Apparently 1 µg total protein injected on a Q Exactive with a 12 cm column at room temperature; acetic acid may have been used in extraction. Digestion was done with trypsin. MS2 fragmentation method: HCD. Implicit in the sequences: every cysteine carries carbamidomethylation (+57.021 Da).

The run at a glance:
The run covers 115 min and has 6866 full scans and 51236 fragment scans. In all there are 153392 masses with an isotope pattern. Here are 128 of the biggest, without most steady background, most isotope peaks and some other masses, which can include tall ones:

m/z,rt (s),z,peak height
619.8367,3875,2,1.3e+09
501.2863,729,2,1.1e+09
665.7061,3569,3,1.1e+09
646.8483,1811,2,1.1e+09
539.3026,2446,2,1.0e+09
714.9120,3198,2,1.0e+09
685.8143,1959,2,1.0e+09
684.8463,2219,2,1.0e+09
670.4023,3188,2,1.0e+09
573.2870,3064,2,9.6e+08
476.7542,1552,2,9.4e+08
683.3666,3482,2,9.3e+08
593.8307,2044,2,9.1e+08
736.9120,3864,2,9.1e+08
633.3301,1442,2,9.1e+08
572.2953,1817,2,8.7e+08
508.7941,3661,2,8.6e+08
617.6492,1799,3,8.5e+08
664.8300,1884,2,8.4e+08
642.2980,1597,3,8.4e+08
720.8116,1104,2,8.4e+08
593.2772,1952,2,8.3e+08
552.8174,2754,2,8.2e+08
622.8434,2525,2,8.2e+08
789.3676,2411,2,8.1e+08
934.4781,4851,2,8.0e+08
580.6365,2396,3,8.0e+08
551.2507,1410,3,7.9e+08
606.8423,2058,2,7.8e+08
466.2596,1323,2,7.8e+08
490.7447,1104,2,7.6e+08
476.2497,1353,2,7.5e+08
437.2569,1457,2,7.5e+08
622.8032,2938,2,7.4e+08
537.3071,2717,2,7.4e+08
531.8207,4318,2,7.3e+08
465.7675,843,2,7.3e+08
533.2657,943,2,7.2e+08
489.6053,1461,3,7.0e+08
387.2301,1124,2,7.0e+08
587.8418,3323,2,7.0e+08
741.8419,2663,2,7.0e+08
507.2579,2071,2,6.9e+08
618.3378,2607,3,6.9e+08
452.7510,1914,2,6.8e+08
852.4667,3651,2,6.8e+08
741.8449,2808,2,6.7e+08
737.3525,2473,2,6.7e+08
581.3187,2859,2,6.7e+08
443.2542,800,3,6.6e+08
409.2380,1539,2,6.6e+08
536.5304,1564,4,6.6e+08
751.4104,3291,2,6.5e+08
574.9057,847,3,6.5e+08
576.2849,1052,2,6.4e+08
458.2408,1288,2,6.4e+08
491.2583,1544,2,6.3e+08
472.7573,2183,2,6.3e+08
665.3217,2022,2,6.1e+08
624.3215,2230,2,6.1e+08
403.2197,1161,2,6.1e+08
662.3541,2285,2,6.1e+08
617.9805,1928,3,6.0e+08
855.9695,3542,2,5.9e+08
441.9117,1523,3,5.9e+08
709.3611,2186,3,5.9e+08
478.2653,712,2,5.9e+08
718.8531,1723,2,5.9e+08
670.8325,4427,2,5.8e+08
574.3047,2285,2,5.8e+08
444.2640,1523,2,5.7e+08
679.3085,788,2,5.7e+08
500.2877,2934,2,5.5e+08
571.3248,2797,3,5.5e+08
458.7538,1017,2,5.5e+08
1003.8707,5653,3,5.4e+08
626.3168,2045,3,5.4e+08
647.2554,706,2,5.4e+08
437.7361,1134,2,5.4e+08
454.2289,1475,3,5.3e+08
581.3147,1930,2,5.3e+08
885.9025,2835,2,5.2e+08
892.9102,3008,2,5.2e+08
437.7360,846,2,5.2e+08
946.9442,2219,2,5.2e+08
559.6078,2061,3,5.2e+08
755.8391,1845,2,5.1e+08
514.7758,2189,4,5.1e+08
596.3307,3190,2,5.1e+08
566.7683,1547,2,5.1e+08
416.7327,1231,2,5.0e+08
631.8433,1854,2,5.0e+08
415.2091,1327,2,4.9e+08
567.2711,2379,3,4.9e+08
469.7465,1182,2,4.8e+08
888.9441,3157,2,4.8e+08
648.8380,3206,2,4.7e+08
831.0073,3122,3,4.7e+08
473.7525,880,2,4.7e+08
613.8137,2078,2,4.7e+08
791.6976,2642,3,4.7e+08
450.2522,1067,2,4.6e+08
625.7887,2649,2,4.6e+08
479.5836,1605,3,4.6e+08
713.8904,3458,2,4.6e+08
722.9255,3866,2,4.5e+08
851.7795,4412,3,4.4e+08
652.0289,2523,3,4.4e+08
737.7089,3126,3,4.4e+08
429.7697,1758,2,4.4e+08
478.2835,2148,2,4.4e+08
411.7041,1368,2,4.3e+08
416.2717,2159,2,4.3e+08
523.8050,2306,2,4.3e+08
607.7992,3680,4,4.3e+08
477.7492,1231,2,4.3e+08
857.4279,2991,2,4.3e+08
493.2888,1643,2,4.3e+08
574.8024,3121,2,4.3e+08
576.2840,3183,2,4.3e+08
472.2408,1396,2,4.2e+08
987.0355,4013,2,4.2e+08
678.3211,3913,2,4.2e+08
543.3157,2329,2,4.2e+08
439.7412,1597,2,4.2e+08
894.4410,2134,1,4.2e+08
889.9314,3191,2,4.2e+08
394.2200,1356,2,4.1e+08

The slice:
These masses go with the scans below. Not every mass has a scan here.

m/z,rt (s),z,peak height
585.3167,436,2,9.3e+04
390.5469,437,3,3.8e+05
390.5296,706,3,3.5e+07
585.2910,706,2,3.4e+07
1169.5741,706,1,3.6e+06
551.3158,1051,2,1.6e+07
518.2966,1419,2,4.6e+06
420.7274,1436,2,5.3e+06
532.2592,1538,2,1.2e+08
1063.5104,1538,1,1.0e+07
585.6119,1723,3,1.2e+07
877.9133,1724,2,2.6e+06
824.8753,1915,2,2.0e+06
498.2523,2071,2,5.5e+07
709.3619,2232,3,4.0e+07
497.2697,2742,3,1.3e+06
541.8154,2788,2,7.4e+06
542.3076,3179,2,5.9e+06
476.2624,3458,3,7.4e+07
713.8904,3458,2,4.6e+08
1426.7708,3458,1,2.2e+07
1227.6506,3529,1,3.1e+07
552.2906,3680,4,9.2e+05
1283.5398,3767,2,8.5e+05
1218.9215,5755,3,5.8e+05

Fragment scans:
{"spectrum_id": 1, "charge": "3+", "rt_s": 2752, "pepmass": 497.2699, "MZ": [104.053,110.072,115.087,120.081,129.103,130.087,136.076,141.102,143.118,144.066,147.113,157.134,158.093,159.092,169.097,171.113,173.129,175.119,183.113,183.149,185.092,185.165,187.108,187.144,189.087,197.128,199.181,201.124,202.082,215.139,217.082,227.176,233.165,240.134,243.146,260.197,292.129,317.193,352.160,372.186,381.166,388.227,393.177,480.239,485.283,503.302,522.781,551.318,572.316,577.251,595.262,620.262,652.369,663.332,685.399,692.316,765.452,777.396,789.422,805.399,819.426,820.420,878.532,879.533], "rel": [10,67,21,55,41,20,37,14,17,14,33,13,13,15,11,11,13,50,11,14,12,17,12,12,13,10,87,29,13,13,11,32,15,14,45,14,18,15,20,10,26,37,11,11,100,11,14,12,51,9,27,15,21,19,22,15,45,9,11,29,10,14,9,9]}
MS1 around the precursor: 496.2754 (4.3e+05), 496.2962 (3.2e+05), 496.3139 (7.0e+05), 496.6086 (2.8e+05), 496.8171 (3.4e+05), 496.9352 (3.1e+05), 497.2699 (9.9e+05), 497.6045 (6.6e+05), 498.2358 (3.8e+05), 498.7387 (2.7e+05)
Peak labels: 110.07 = imm(H) | 158.09 = y_1-NH3 | 159.09 = imm(W) | 175.12 = y_1 | 240.13 = internal-PAA | 243.15 = y_5^2 | 317.19 = y_3 | 352.16 = internal-HVD | 381.17 = b_3 | 388.23 = y_4 | 480.24 = b_4 | 485.28 = y_5 | 572.32 = y_6 | 577.25 = b_5-H2O | 595.26 = b_5 | 685.40 = y_7 | 692.32 = b_6 | 805.40 = b_7
First choice: GWHVDPLLSPAAAR 99%

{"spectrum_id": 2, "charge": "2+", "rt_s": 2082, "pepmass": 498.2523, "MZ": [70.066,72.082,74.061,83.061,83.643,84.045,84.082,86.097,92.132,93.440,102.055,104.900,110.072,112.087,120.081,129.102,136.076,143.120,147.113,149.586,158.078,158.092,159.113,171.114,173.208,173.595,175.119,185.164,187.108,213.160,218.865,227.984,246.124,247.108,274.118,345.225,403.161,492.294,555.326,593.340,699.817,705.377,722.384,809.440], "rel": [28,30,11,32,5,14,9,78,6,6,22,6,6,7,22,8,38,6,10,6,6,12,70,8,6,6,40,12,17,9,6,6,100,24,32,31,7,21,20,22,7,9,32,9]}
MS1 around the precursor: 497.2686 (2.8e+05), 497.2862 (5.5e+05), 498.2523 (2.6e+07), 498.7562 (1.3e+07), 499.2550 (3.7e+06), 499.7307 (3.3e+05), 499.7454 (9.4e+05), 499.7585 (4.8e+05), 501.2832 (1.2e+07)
Peak labels: no assignments
First choice: no confident match

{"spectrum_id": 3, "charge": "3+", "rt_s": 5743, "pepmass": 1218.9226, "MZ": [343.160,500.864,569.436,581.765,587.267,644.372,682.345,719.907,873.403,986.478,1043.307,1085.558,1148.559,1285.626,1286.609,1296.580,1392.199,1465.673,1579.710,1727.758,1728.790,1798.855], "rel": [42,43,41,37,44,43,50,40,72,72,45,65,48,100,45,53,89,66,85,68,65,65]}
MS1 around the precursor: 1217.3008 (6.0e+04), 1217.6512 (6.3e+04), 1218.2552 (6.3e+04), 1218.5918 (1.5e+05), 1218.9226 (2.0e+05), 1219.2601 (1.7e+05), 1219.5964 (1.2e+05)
Peak labels: 343.16 = internal-PGTS | 644.37 = y_5 | 873.40 = b_9 | 986.48 = b_10 | 1085.56 = b_11 | 1579.71 = y_14
First choice: DPGTSSTNILVTVGVDDIAAFDGSASSYMHQLQQK with an M+2 precursor 50%

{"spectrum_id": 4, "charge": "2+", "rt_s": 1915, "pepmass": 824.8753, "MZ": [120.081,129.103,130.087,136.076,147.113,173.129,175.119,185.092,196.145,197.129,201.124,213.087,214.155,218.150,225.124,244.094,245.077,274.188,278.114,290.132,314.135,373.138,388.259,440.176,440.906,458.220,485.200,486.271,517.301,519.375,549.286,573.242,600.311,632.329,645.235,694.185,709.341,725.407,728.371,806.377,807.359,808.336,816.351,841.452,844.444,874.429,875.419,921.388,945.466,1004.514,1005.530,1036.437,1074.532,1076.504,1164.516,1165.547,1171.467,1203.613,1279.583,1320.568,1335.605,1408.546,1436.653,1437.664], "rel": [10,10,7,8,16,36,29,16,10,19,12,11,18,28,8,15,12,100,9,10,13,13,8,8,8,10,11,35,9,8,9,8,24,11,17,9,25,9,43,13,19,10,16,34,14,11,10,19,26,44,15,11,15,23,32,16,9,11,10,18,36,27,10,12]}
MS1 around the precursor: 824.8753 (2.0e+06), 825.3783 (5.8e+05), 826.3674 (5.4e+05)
Peak labels: 136.08 = imm(Y) | 175.12 = y_1 | 185.09 = a_2 | 213.09 = b_2 | 274.19 = y_2 | 314.14 = b_3 | 485.20 = b_5 | 486.27 = y_4 | 600.31 = y_5 | 645.24 = b_6 | 728.37 = y_6 | 816.35 = prec-NH3^2 | 841.45 = y_7 | 921.39 = b_8 | 1004.51 = y_8 | 1335.61 = y_11 | 1436.65 = y_12 | 1437.66 = y_12 M+1
First choice: DPTGNCYIQNPDVR 99%

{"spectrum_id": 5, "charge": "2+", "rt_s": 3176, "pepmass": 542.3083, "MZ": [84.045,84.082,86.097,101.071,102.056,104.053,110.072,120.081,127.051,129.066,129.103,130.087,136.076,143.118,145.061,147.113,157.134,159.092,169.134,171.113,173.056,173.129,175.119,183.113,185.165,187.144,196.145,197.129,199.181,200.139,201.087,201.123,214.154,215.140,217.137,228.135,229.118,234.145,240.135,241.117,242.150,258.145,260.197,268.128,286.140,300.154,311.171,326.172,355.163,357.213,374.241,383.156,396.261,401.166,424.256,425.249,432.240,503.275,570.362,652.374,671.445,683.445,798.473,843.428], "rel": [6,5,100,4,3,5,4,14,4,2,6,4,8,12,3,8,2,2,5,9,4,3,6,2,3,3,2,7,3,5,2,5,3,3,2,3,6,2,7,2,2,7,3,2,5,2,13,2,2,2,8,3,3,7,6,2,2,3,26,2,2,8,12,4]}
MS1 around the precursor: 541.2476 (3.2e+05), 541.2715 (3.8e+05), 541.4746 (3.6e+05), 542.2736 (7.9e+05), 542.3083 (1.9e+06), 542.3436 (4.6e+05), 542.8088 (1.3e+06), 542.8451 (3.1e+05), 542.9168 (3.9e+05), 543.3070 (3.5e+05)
Peak labels: 84.08 = imm(K-NH3) | 86.10 = imm(L/I) | 129.10 = y_1-H2O | 130.09 = y_1-NH3 | 143.12 = internal-GI-CO | 145.06 = a_2 | 147.11 = y_1 | 169.13 = internal-PV-CO | 171.11 = internal-GI | 173.06 = b_2 | 197.13 = internal-PV | 200.14 = internal-NI-CO | 201.12 = internal-ID-CO | 228.14 = internal-NI | 229.12 = internal-ID | 258.15 = a_3 | 260.20 = y_2 | 268.13 = b_3-H2O | 286.14 = b_3 | 311.17 = internal-PVN | 326.17 = internal-DLP | 357.21 = y_3-NH3 | 374.24 = y_3 | 383.16 = b_4-H2O | 401.17 = b_4 | 424.26 = internal-LPVN | 570.36 = y_5 | 683.45 = y_6 | 798.47 = y_7
First choice: N(deam)GIDLPVNIK 98%

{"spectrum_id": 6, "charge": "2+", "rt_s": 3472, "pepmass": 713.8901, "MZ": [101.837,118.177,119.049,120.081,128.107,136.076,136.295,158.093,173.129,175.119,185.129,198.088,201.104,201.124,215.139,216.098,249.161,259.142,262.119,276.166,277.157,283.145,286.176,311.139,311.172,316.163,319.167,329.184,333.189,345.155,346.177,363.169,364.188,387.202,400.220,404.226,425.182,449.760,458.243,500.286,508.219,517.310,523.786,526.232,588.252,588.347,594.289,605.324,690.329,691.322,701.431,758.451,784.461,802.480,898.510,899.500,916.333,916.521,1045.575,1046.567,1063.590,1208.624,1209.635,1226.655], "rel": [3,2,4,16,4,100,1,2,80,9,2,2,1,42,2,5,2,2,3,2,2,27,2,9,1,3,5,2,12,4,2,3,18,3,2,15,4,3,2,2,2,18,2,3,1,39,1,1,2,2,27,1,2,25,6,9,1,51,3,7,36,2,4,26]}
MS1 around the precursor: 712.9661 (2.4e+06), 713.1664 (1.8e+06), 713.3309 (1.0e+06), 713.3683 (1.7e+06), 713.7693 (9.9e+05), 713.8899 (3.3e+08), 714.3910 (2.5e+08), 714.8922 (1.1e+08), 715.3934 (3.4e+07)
Peak labels: 120.08 = imm(F) | 136.08 = imm(Y) | 158.09 = y_1-NH3 | 173.13 = a_2 | 175.12 = y_1 | 185.13 = internal-LA | 198.09 = internal-NT-H2O | 201.12 = b_2 | 215.14 = internal-TL | 216.10 = internal-NT | 249.16 = internal-IY-CO | 259.14 = y_2-NH3 | 262.12 = internal-FN | 276.17 = y_2 | 277.16 = internal-IY | 283.15 = internal-YF-CO | 286.18 = internal-TLA | 311.14 = internal-YF | 311.17 = internal-NTL-H2O | 316.16 = y_3-NH3 | 329.18 = internal-NTL | 333.19 = y_3 | 345.16 = internal-FNT-H2O | 346.18 = b_3-H2O | 363.17 = internal-FNT | 364.19 = b_3 | 387.20 = y_4-NH3 | 400.22 = internal-NTLA | 404.23 = y_4 | 425.18 = internal-YFN | 449.76 = y_9-H2O^2 | 500.29 = y_5-NH3 | 517.31 = y_5 | 523.79 = y_10-NH3^2 | 526.23 = internal-YFNT | 588.35 = y_6 | 701.43 = y_7 | 784.46 = y_8-H2O | 802.48 = y_8 | 898.51 = y_9-H2O | 899.50 = y_9-NH3 | 916.52 = y_9 | 1045.58 = y_10-H2O | 1046.57 = y_10-NH3 | 1063.59 = y_10 | 1209.64 = y_11-NH3 | 1226.66 = y_11
First choice: SIYFNTLALAGTR 99%

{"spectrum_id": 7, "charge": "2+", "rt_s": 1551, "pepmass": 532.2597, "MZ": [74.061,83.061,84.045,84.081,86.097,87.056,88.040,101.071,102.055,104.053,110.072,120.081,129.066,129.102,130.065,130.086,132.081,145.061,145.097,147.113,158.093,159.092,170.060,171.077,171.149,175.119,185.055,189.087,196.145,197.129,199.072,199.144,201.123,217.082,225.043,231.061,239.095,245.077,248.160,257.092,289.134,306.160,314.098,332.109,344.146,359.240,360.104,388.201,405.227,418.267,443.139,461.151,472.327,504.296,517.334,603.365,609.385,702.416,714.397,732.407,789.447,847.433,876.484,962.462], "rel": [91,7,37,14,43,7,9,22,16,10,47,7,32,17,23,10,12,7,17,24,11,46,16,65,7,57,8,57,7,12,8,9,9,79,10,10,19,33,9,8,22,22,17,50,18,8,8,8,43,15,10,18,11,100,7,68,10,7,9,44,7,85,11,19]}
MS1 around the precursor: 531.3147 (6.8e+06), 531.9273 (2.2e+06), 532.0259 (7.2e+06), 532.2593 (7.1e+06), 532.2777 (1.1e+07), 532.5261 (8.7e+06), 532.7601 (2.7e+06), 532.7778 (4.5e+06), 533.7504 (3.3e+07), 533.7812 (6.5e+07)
Peak labels: 74.06 = a_1 | 84.05 = imm(E-H2O) | 88.04 = imm(D) | 102.06 = imm(E) | 104.05 = imm(M) | 158.09 = y_1-NH3 | 171.15 = internal-VV-CO | 175.12 = y_1 | 189.09 = a_2 | 199.07 = b_2-H2O | 199.14 = internal-VV | 217.08 = b_2 | 231.06 = internal-DD | 245.08 = internal-DE | 289.13 = y_2-NH3 | 306.16 = y_2 | 314.10 = b_3-H2O | 332.11 = b_3 | 344.15 = internal-DEV | 360.10 = internal-DDE | 388.20 = y_3-NH3 | 405.23 = y_3 | 443.14 = b_4-H2O | 461.15 = b_4 | 504.30 = y_4 | 603.37 = y_5 | 714.40 = y_6-H2O | 732.41 = y_6 | 847.43 = y_7 | 962.46 = y_8
First choice: TDDEVVVMR 99%

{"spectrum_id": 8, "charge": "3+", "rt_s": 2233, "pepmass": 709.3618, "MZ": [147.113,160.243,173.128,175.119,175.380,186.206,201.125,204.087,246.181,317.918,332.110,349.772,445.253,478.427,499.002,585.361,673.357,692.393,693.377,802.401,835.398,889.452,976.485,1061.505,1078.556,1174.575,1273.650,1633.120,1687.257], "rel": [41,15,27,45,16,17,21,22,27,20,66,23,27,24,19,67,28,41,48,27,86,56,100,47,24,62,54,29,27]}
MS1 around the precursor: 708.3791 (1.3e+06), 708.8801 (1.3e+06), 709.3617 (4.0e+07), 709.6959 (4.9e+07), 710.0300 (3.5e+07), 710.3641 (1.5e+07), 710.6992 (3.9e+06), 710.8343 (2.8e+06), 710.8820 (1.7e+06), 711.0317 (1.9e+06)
Peak labels: no assignments
First choice: none found

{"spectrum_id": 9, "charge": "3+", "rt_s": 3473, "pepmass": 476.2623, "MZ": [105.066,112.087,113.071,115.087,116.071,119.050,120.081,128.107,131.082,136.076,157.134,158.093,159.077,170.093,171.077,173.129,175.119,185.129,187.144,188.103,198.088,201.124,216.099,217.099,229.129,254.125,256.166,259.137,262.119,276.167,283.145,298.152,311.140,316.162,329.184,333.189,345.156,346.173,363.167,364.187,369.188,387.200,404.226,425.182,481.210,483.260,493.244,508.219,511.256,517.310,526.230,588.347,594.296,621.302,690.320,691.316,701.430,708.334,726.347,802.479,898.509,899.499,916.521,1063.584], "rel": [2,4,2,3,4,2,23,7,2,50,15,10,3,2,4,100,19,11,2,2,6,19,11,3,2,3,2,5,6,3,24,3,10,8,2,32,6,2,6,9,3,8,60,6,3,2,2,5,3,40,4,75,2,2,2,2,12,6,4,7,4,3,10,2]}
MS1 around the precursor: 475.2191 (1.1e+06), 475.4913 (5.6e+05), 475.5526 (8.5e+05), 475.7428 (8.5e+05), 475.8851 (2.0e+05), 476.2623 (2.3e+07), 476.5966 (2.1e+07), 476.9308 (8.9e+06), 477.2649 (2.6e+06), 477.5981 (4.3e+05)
Same neutral mass as scan 6, at another charge and at about the same time. Recurring here: that scan's y_3, y_4, y_5, y_6, y_7, y_8, y_9 and y_10.
Peak labels: 112.09 = imm(R-NH3) | 120.08 = imm(F) | 131.08 = internal-GT-CO | 136.08 = imm(Y) | 157.13 = internal-LA-CO | 158.09 = y_1-NH3 | 159.08 = internal-GT | 173.13 = a_2 | 175.12 = y_1 | 185.13 = internal-LA | 188.10 = internal-NT-CO | 198.09 = internal-NT-H2O | 201.12 = b_2 | 216.10 = internal-NT | 256.17 = internal-ALA | 259.14 = y_2-NH3 | 262.12 = internal-FN | 276.17 = y_2 | 283.15 = internal-YF-CO | 311.14 = internal-YF | 316.16 = y_3-NH3 | 329.18 = internal-NTL | 333.19 = y_3 | 345.16 = internal-FNT-H2O | 346.17 = b_3-H2O | 363.17 = internal-FNT | 364.19 = b_3 | 387.20 = y_4-NH3 | 404.23 = y_4 | 425.18 = internal-YFN | 483.26 = a_4 | 493.24 = b_4-H2O | 511.26 = b_4 | 517.31 = y_5 | 526.23 = internal-YFNT | 588.35 = y_6 | 701.43 = y_7 | 708.33 = b_6-H2O | 726.35 = b_6 | 802.48 = y_8 | 898.51 = y_9-H2O | 899.50 = y_9-NH3 | 916.52 = y_9 | 1063.58 = y_10
First choice: SIYFNTLALAGTR 99%

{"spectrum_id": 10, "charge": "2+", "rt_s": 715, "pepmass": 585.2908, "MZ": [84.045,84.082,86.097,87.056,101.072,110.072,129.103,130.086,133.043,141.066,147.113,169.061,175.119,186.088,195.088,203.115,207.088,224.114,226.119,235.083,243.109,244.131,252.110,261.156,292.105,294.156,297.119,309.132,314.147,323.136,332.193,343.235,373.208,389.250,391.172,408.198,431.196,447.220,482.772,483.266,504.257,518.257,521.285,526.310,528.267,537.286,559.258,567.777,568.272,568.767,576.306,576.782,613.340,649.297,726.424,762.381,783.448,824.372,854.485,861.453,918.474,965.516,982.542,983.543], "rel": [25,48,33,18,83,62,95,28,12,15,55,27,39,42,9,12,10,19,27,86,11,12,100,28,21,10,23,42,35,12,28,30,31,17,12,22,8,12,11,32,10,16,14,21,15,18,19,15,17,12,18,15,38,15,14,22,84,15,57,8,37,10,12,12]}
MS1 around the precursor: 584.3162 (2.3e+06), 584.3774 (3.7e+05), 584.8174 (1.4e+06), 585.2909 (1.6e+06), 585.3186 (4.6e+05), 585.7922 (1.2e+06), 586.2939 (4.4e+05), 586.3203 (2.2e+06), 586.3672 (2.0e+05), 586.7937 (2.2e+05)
Peak labels: 84.08 = imm(K-NH3) | 86.10 = imm(L/I) | 87.06 = a_1 | 110.07 = imm(H) | 129.10 = y_1-H2O | 130.09 = y_1-NH3 | 147.11 = y_1 | 195.09 = internal-HG | 224.11 = a_2 | 235.08 = b_2-NH3 | 244.13 = y_2-NH3 | 252.11 = b_2 | 261.16 = y_2 | 292.11 = b_3-NH3 | 294.16 = internal-HGV | 309.13 = b_3 | 332.19 = y_3 | 391.17 = b_4-NH3 | 408.20 = b_4 | 431.20 = internal-IMAD | 447.22 = y_4 | 504.26 = b_5-NH3 | 518.26 = y_5 | 521.29 = b_5 | 528.27 = y_10^2 | 576.78 = prec-NH3^2 | 649.30 = y_6 | 762.38 = y_7 | 861.45 = y_8 | 918.47 = y_9
First choice: NHGVIMADANK 99%
Apparently also in the isolation window: ANQAGLSHTIR (2+, m/z 584.32): 175.12 = y_1 | 186.09 = b_2 | 314.15 = b_3 | 389.25 = y_3 | 526.31 = y_4 | 613.34 = y_5 | 726.42 = y_6 | 783.45 = y_7 | 854.49 = y_8 | 982.54 = y_9

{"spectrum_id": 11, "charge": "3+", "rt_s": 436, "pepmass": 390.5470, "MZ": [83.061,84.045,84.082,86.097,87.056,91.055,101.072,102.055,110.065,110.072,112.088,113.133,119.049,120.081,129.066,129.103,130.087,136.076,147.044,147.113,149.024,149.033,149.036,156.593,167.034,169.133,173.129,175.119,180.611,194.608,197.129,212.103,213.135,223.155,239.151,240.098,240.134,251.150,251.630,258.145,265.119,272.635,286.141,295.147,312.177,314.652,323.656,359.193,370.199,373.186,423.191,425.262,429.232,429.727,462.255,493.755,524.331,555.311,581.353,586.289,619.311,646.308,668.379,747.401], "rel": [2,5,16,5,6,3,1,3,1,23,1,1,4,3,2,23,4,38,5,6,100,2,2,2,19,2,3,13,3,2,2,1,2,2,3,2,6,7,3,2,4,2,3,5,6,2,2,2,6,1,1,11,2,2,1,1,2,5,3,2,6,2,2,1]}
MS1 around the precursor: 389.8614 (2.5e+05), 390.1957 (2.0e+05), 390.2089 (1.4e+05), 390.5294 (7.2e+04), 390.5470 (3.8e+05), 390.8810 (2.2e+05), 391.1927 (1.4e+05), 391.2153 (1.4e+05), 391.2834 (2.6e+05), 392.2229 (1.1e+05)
Peak labels: 86.10 = imm(L/I) | 87.06 = imm(N) | 110.07 = imm(H) | 112.09 = imm(R-NH3) | 156.59 = y_2^2 | 175.12 = y_1 | 194.61 = b_3^2 | 213.14 = y_3^2 | 223.16 = a_2 | 251.15 = b_2 | 251.63 = b_4^2 | 286.14 = b_5-H2O^2 | 295.15 = b_5^2 | 312.18 = y_2 | 314.65 = b_6-H2O^2 | 323.66 = b_6^2 | 370.20 = b_3-H2O | 425.26 = y_3 | 524.33 = y_4 | 581.35 = y_5 | 646.31 = b_6 | 668.38 = y_6
First choice: HLHNSGVIHR 99%

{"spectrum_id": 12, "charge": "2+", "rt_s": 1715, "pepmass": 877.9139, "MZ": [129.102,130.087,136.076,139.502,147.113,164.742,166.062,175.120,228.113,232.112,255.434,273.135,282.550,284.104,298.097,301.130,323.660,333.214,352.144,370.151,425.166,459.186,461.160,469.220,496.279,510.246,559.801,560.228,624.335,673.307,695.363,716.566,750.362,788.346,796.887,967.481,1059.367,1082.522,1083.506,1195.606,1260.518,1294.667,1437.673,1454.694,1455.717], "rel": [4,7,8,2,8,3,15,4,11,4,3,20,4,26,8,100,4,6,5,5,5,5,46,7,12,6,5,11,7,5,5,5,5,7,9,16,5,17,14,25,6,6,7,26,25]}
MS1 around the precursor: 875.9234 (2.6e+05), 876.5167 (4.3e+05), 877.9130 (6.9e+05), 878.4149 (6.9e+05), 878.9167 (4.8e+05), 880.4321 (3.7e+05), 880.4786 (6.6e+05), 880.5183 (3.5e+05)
Peak labels: 129.10 = y_1-H2O | 130.09 = y_1-NH3 | 136.08 = imm(Y) | 147.11 = y_1 | 273.14 = a_2 | 298.10 = internal-HC | 301.13 = b_2 | 333.21 = y_3 | 461.16 = b_3 | 496.28 = y_4 | 510.25 = internal-HCVI | 560.23 = b_4 | 624.34 = y_5 | 673.31 = b_5 | 695.36 = y_6 | 788.35 = b_6 | 967.48 = y_9 | 1082.52 = y_10 | 1195.61 = y_11 | 1294.67 = y_12 | 1437.67 = y_13-NH3 | 1454.69 = y_13
First choice: YHCVIDGTNAQYSVK 99%

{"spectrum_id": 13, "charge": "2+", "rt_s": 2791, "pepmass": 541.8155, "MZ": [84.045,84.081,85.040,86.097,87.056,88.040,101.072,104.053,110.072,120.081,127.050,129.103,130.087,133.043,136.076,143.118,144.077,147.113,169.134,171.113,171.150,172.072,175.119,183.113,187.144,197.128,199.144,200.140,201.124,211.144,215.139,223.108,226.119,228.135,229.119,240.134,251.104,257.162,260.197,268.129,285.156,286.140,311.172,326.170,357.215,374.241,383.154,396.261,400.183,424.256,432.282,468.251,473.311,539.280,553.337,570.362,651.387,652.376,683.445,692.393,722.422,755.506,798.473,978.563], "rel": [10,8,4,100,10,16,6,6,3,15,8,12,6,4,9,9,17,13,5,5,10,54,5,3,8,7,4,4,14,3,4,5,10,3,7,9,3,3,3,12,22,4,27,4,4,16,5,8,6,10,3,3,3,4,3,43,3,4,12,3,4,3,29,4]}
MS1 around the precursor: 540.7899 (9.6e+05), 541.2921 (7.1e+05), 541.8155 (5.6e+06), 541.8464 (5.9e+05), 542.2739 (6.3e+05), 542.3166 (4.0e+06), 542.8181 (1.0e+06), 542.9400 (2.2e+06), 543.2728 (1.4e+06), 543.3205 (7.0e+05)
Relative to scan 5, this peptide measures about 0.99 Da lighter. The peaks in common include that scan's y_1, y_2, y_3, y_5, y_6 and y_7. Shifted by that mass: scan 5's b_2 to 172.07, b_3 to 285.16, b_4 to 400.18.
Peak labels: 84.08 = imm(K-NH3) | 86.10 = imm(L/I) | 87.06 = a_1 | 88.04 = imm(D) | 129.10 = y_1-H2O | 130.09 = y_1-NH3 | 143.12 = internal-GI-CO | 144.08 = a_2 | 147.11 = y_1 | 169.13 = internal-PV-CO | 171.11 = internal-GI | 172.07 = b_2 | 197.13 = internal-PV | 200.14 = internal-NI-CO | 201.12 = internal-ID-CO | 211.14 = internal-LP | 228.14 = internal-NI | 229.12 = internal-ID | 257.16 = a_3 | 260.20 = y_2 | 268.13 = b_3-NH3 | 285.16 = b_3 | 286.14 = internal-GID | 311.17 = internal-PVN | 326.17 = internal-DLP | 357.22 = y_3-NH3 | 374.24 = y_3 | 383.15 = b_4-NH3 | 400.18 = b_4 | 424.26 = internal-LPVN | 473.31 = y_4 | 553.34 = y_5-NH3 | 570.36 = y_5 | 683.45 = y_6 | 798.47 = y_7
First choice: NGIDLPVNIK 99%

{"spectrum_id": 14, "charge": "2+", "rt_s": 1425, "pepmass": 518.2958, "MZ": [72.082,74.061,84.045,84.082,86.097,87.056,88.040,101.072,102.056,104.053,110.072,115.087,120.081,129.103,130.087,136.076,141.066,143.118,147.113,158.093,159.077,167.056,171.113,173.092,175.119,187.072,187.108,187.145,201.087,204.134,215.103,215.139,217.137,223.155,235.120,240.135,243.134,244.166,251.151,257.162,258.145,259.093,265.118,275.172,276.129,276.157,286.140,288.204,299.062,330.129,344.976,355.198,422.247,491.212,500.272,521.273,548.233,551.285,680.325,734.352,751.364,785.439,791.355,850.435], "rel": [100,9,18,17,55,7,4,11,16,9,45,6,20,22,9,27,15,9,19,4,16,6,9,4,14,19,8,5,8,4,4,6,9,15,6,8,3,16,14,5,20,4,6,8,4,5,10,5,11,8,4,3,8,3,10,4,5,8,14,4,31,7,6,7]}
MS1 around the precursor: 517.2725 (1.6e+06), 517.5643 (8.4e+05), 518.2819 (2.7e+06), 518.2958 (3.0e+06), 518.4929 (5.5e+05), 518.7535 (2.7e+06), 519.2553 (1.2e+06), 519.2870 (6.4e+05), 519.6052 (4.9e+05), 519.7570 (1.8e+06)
Peak labels: 84.05 = imm(E-H2O) | 84.08 = imm(K-NH3) | 86.10 = imm(L/I) | 102.06 = imm(E) | 110.07 = imm(H) | 129.10 = y_1-H2O | 130.09 = y_1-NH3 | 147.11 = y_1 | 223.16 = a_2 | 244.17 = y_2 | 251.15 = b_2 | 355.20 = y_3-H2O | 785.44 = y_7
First choice: HLGIIEEPK 90%
Apparently also in the isolation window: ADVAEEFQK (2+, m/z 518.75): 187.07 = b_2 | 275.17 = y_2 | 286.14 = b_3 | 551.29 = y_4 | 680.33 = y_5 | 751.36 = y_6 | 850.44 = y_7

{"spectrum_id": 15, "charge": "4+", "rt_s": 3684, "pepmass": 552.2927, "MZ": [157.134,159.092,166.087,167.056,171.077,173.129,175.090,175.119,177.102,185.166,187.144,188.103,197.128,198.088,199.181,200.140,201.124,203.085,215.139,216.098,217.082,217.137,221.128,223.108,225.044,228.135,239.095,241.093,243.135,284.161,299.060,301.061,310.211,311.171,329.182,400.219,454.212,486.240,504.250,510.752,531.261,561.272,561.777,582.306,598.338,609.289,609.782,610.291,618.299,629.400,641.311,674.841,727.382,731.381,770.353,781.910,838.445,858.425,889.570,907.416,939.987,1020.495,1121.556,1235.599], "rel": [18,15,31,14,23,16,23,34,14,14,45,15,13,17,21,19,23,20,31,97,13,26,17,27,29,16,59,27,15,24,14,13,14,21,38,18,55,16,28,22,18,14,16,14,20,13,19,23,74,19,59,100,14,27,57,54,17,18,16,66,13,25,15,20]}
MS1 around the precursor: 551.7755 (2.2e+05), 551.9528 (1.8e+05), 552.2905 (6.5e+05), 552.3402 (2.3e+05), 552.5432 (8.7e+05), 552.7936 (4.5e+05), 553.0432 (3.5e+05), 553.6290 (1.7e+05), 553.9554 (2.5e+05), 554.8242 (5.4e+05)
Peak labels: 175.09 = internal-AM-CO | 175.12 = y_1 | 187.14 = internal-LT-CO | 188.10 = a_2 | 197.13 = internal-LT-H2O | 198.09 = b_2-H2O | 200.14 = internal-NI-CO | 203.09 = internal-AM | 215.14 = internal-LT | 216.10 = b_2 | 228.14 = internal-NI | 311.17 = b_3-H2O | 329.18 = b_3 | 400.22 = b_4 | 454.21 = y_7^2 | 486.24 = y_4-H2O | 504.25 = y_4 | 510.75 = y_8^2 | 531.26 = b_5 | 561.27 = y_9^2 | 561.78 = y_9^2 M+1 | 609.29 = y_10-H2O^2 | 609.78 = y_10-NH3^2 | 618.30 = y_10^2 | 641.31 = y_5 | 674.84 = y_11^2 | 727.38 = b_7-H2O | 731.38 = y_12^2 | 770.35 = y_6 | 781.91 = y_13^2 | 838.45 = y_14^2 | 907.42 = y_7 | 1020.50 = y_8 | 1121.56 = y_9 | 1235.60 = y_10
First choice: TNIAMLTILNTIHEHQNSR 99%

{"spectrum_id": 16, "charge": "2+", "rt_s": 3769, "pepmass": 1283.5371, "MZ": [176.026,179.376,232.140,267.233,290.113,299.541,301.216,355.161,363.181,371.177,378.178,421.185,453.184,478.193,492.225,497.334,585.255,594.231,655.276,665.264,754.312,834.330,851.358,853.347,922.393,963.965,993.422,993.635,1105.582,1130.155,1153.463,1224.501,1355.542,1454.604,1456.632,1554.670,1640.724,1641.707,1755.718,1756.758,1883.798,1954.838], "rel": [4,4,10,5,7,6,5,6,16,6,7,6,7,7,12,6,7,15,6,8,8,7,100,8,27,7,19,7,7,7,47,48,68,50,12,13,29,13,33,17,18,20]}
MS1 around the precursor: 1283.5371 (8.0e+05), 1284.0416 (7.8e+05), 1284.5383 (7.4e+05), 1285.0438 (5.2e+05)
Peak labels: 232.14 = y_2 | 363.18 = y_3 | 371.18 = internal-AAPM | 478.19 = internal-YAQD | 492.23 = y_4 | 594.23 = b_7-H2O | 665.26 = b_8-H2O | 754.31 = y_6 | 834.33 = y_7-NH3 | 851.36 = y_7 | 922.39 = y_8 | 993.42 = y_9 | 1153.46 = y_10 | 1224.50 = y_11 | 1355.54 = y_12 | 1454.60 = y_13 | 1640.72 = y_15 | 1755.72 = y_16 | 1883.80 = y_17 | 1954.84 = y_18
First choice: GGYGGGYAQDSVVMACAAPMMEMGR 99%

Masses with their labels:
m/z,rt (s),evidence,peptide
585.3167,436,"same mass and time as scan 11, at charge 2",HLHNSGVIHR
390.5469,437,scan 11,HLHNSGVIHR
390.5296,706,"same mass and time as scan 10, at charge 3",NHGVIMADANK
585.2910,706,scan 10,NHGVIMADANK
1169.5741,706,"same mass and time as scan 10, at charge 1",NHGVIMADANK
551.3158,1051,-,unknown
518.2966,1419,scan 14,HLGIIEEPK
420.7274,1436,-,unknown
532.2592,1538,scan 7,TDDEVVVMR
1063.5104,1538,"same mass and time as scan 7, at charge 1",TDDEVVVMR
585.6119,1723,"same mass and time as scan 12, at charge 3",YHCVIDGTNAQYSVK
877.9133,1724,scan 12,YHCVIDGTNAQYSVK
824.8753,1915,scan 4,DPTGNCYIQNPDVR
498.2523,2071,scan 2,unknown
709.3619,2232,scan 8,unknown
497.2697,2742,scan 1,GWHVDPLLSPAAAR
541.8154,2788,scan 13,NGIDLPVNIK
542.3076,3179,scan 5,N(deam)GIDLPVNIK
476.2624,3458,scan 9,SIYFNTLALAGTR
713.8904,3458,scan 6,SIYFNTLALAGTR
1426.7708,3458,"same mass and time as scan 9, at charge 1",SIYFNTLALAGTR
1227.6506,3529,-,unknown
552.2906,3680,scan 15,TNIAMLTILNTIHEHQNSR
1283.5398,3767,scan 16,GGYGGGYAQDSVVMACAAPMMEMGR
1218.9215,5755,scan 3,DPGTSSTNILVTVGVDDIAAFDGSASSYMHQLQQK with an M+2 precursor (uncertain)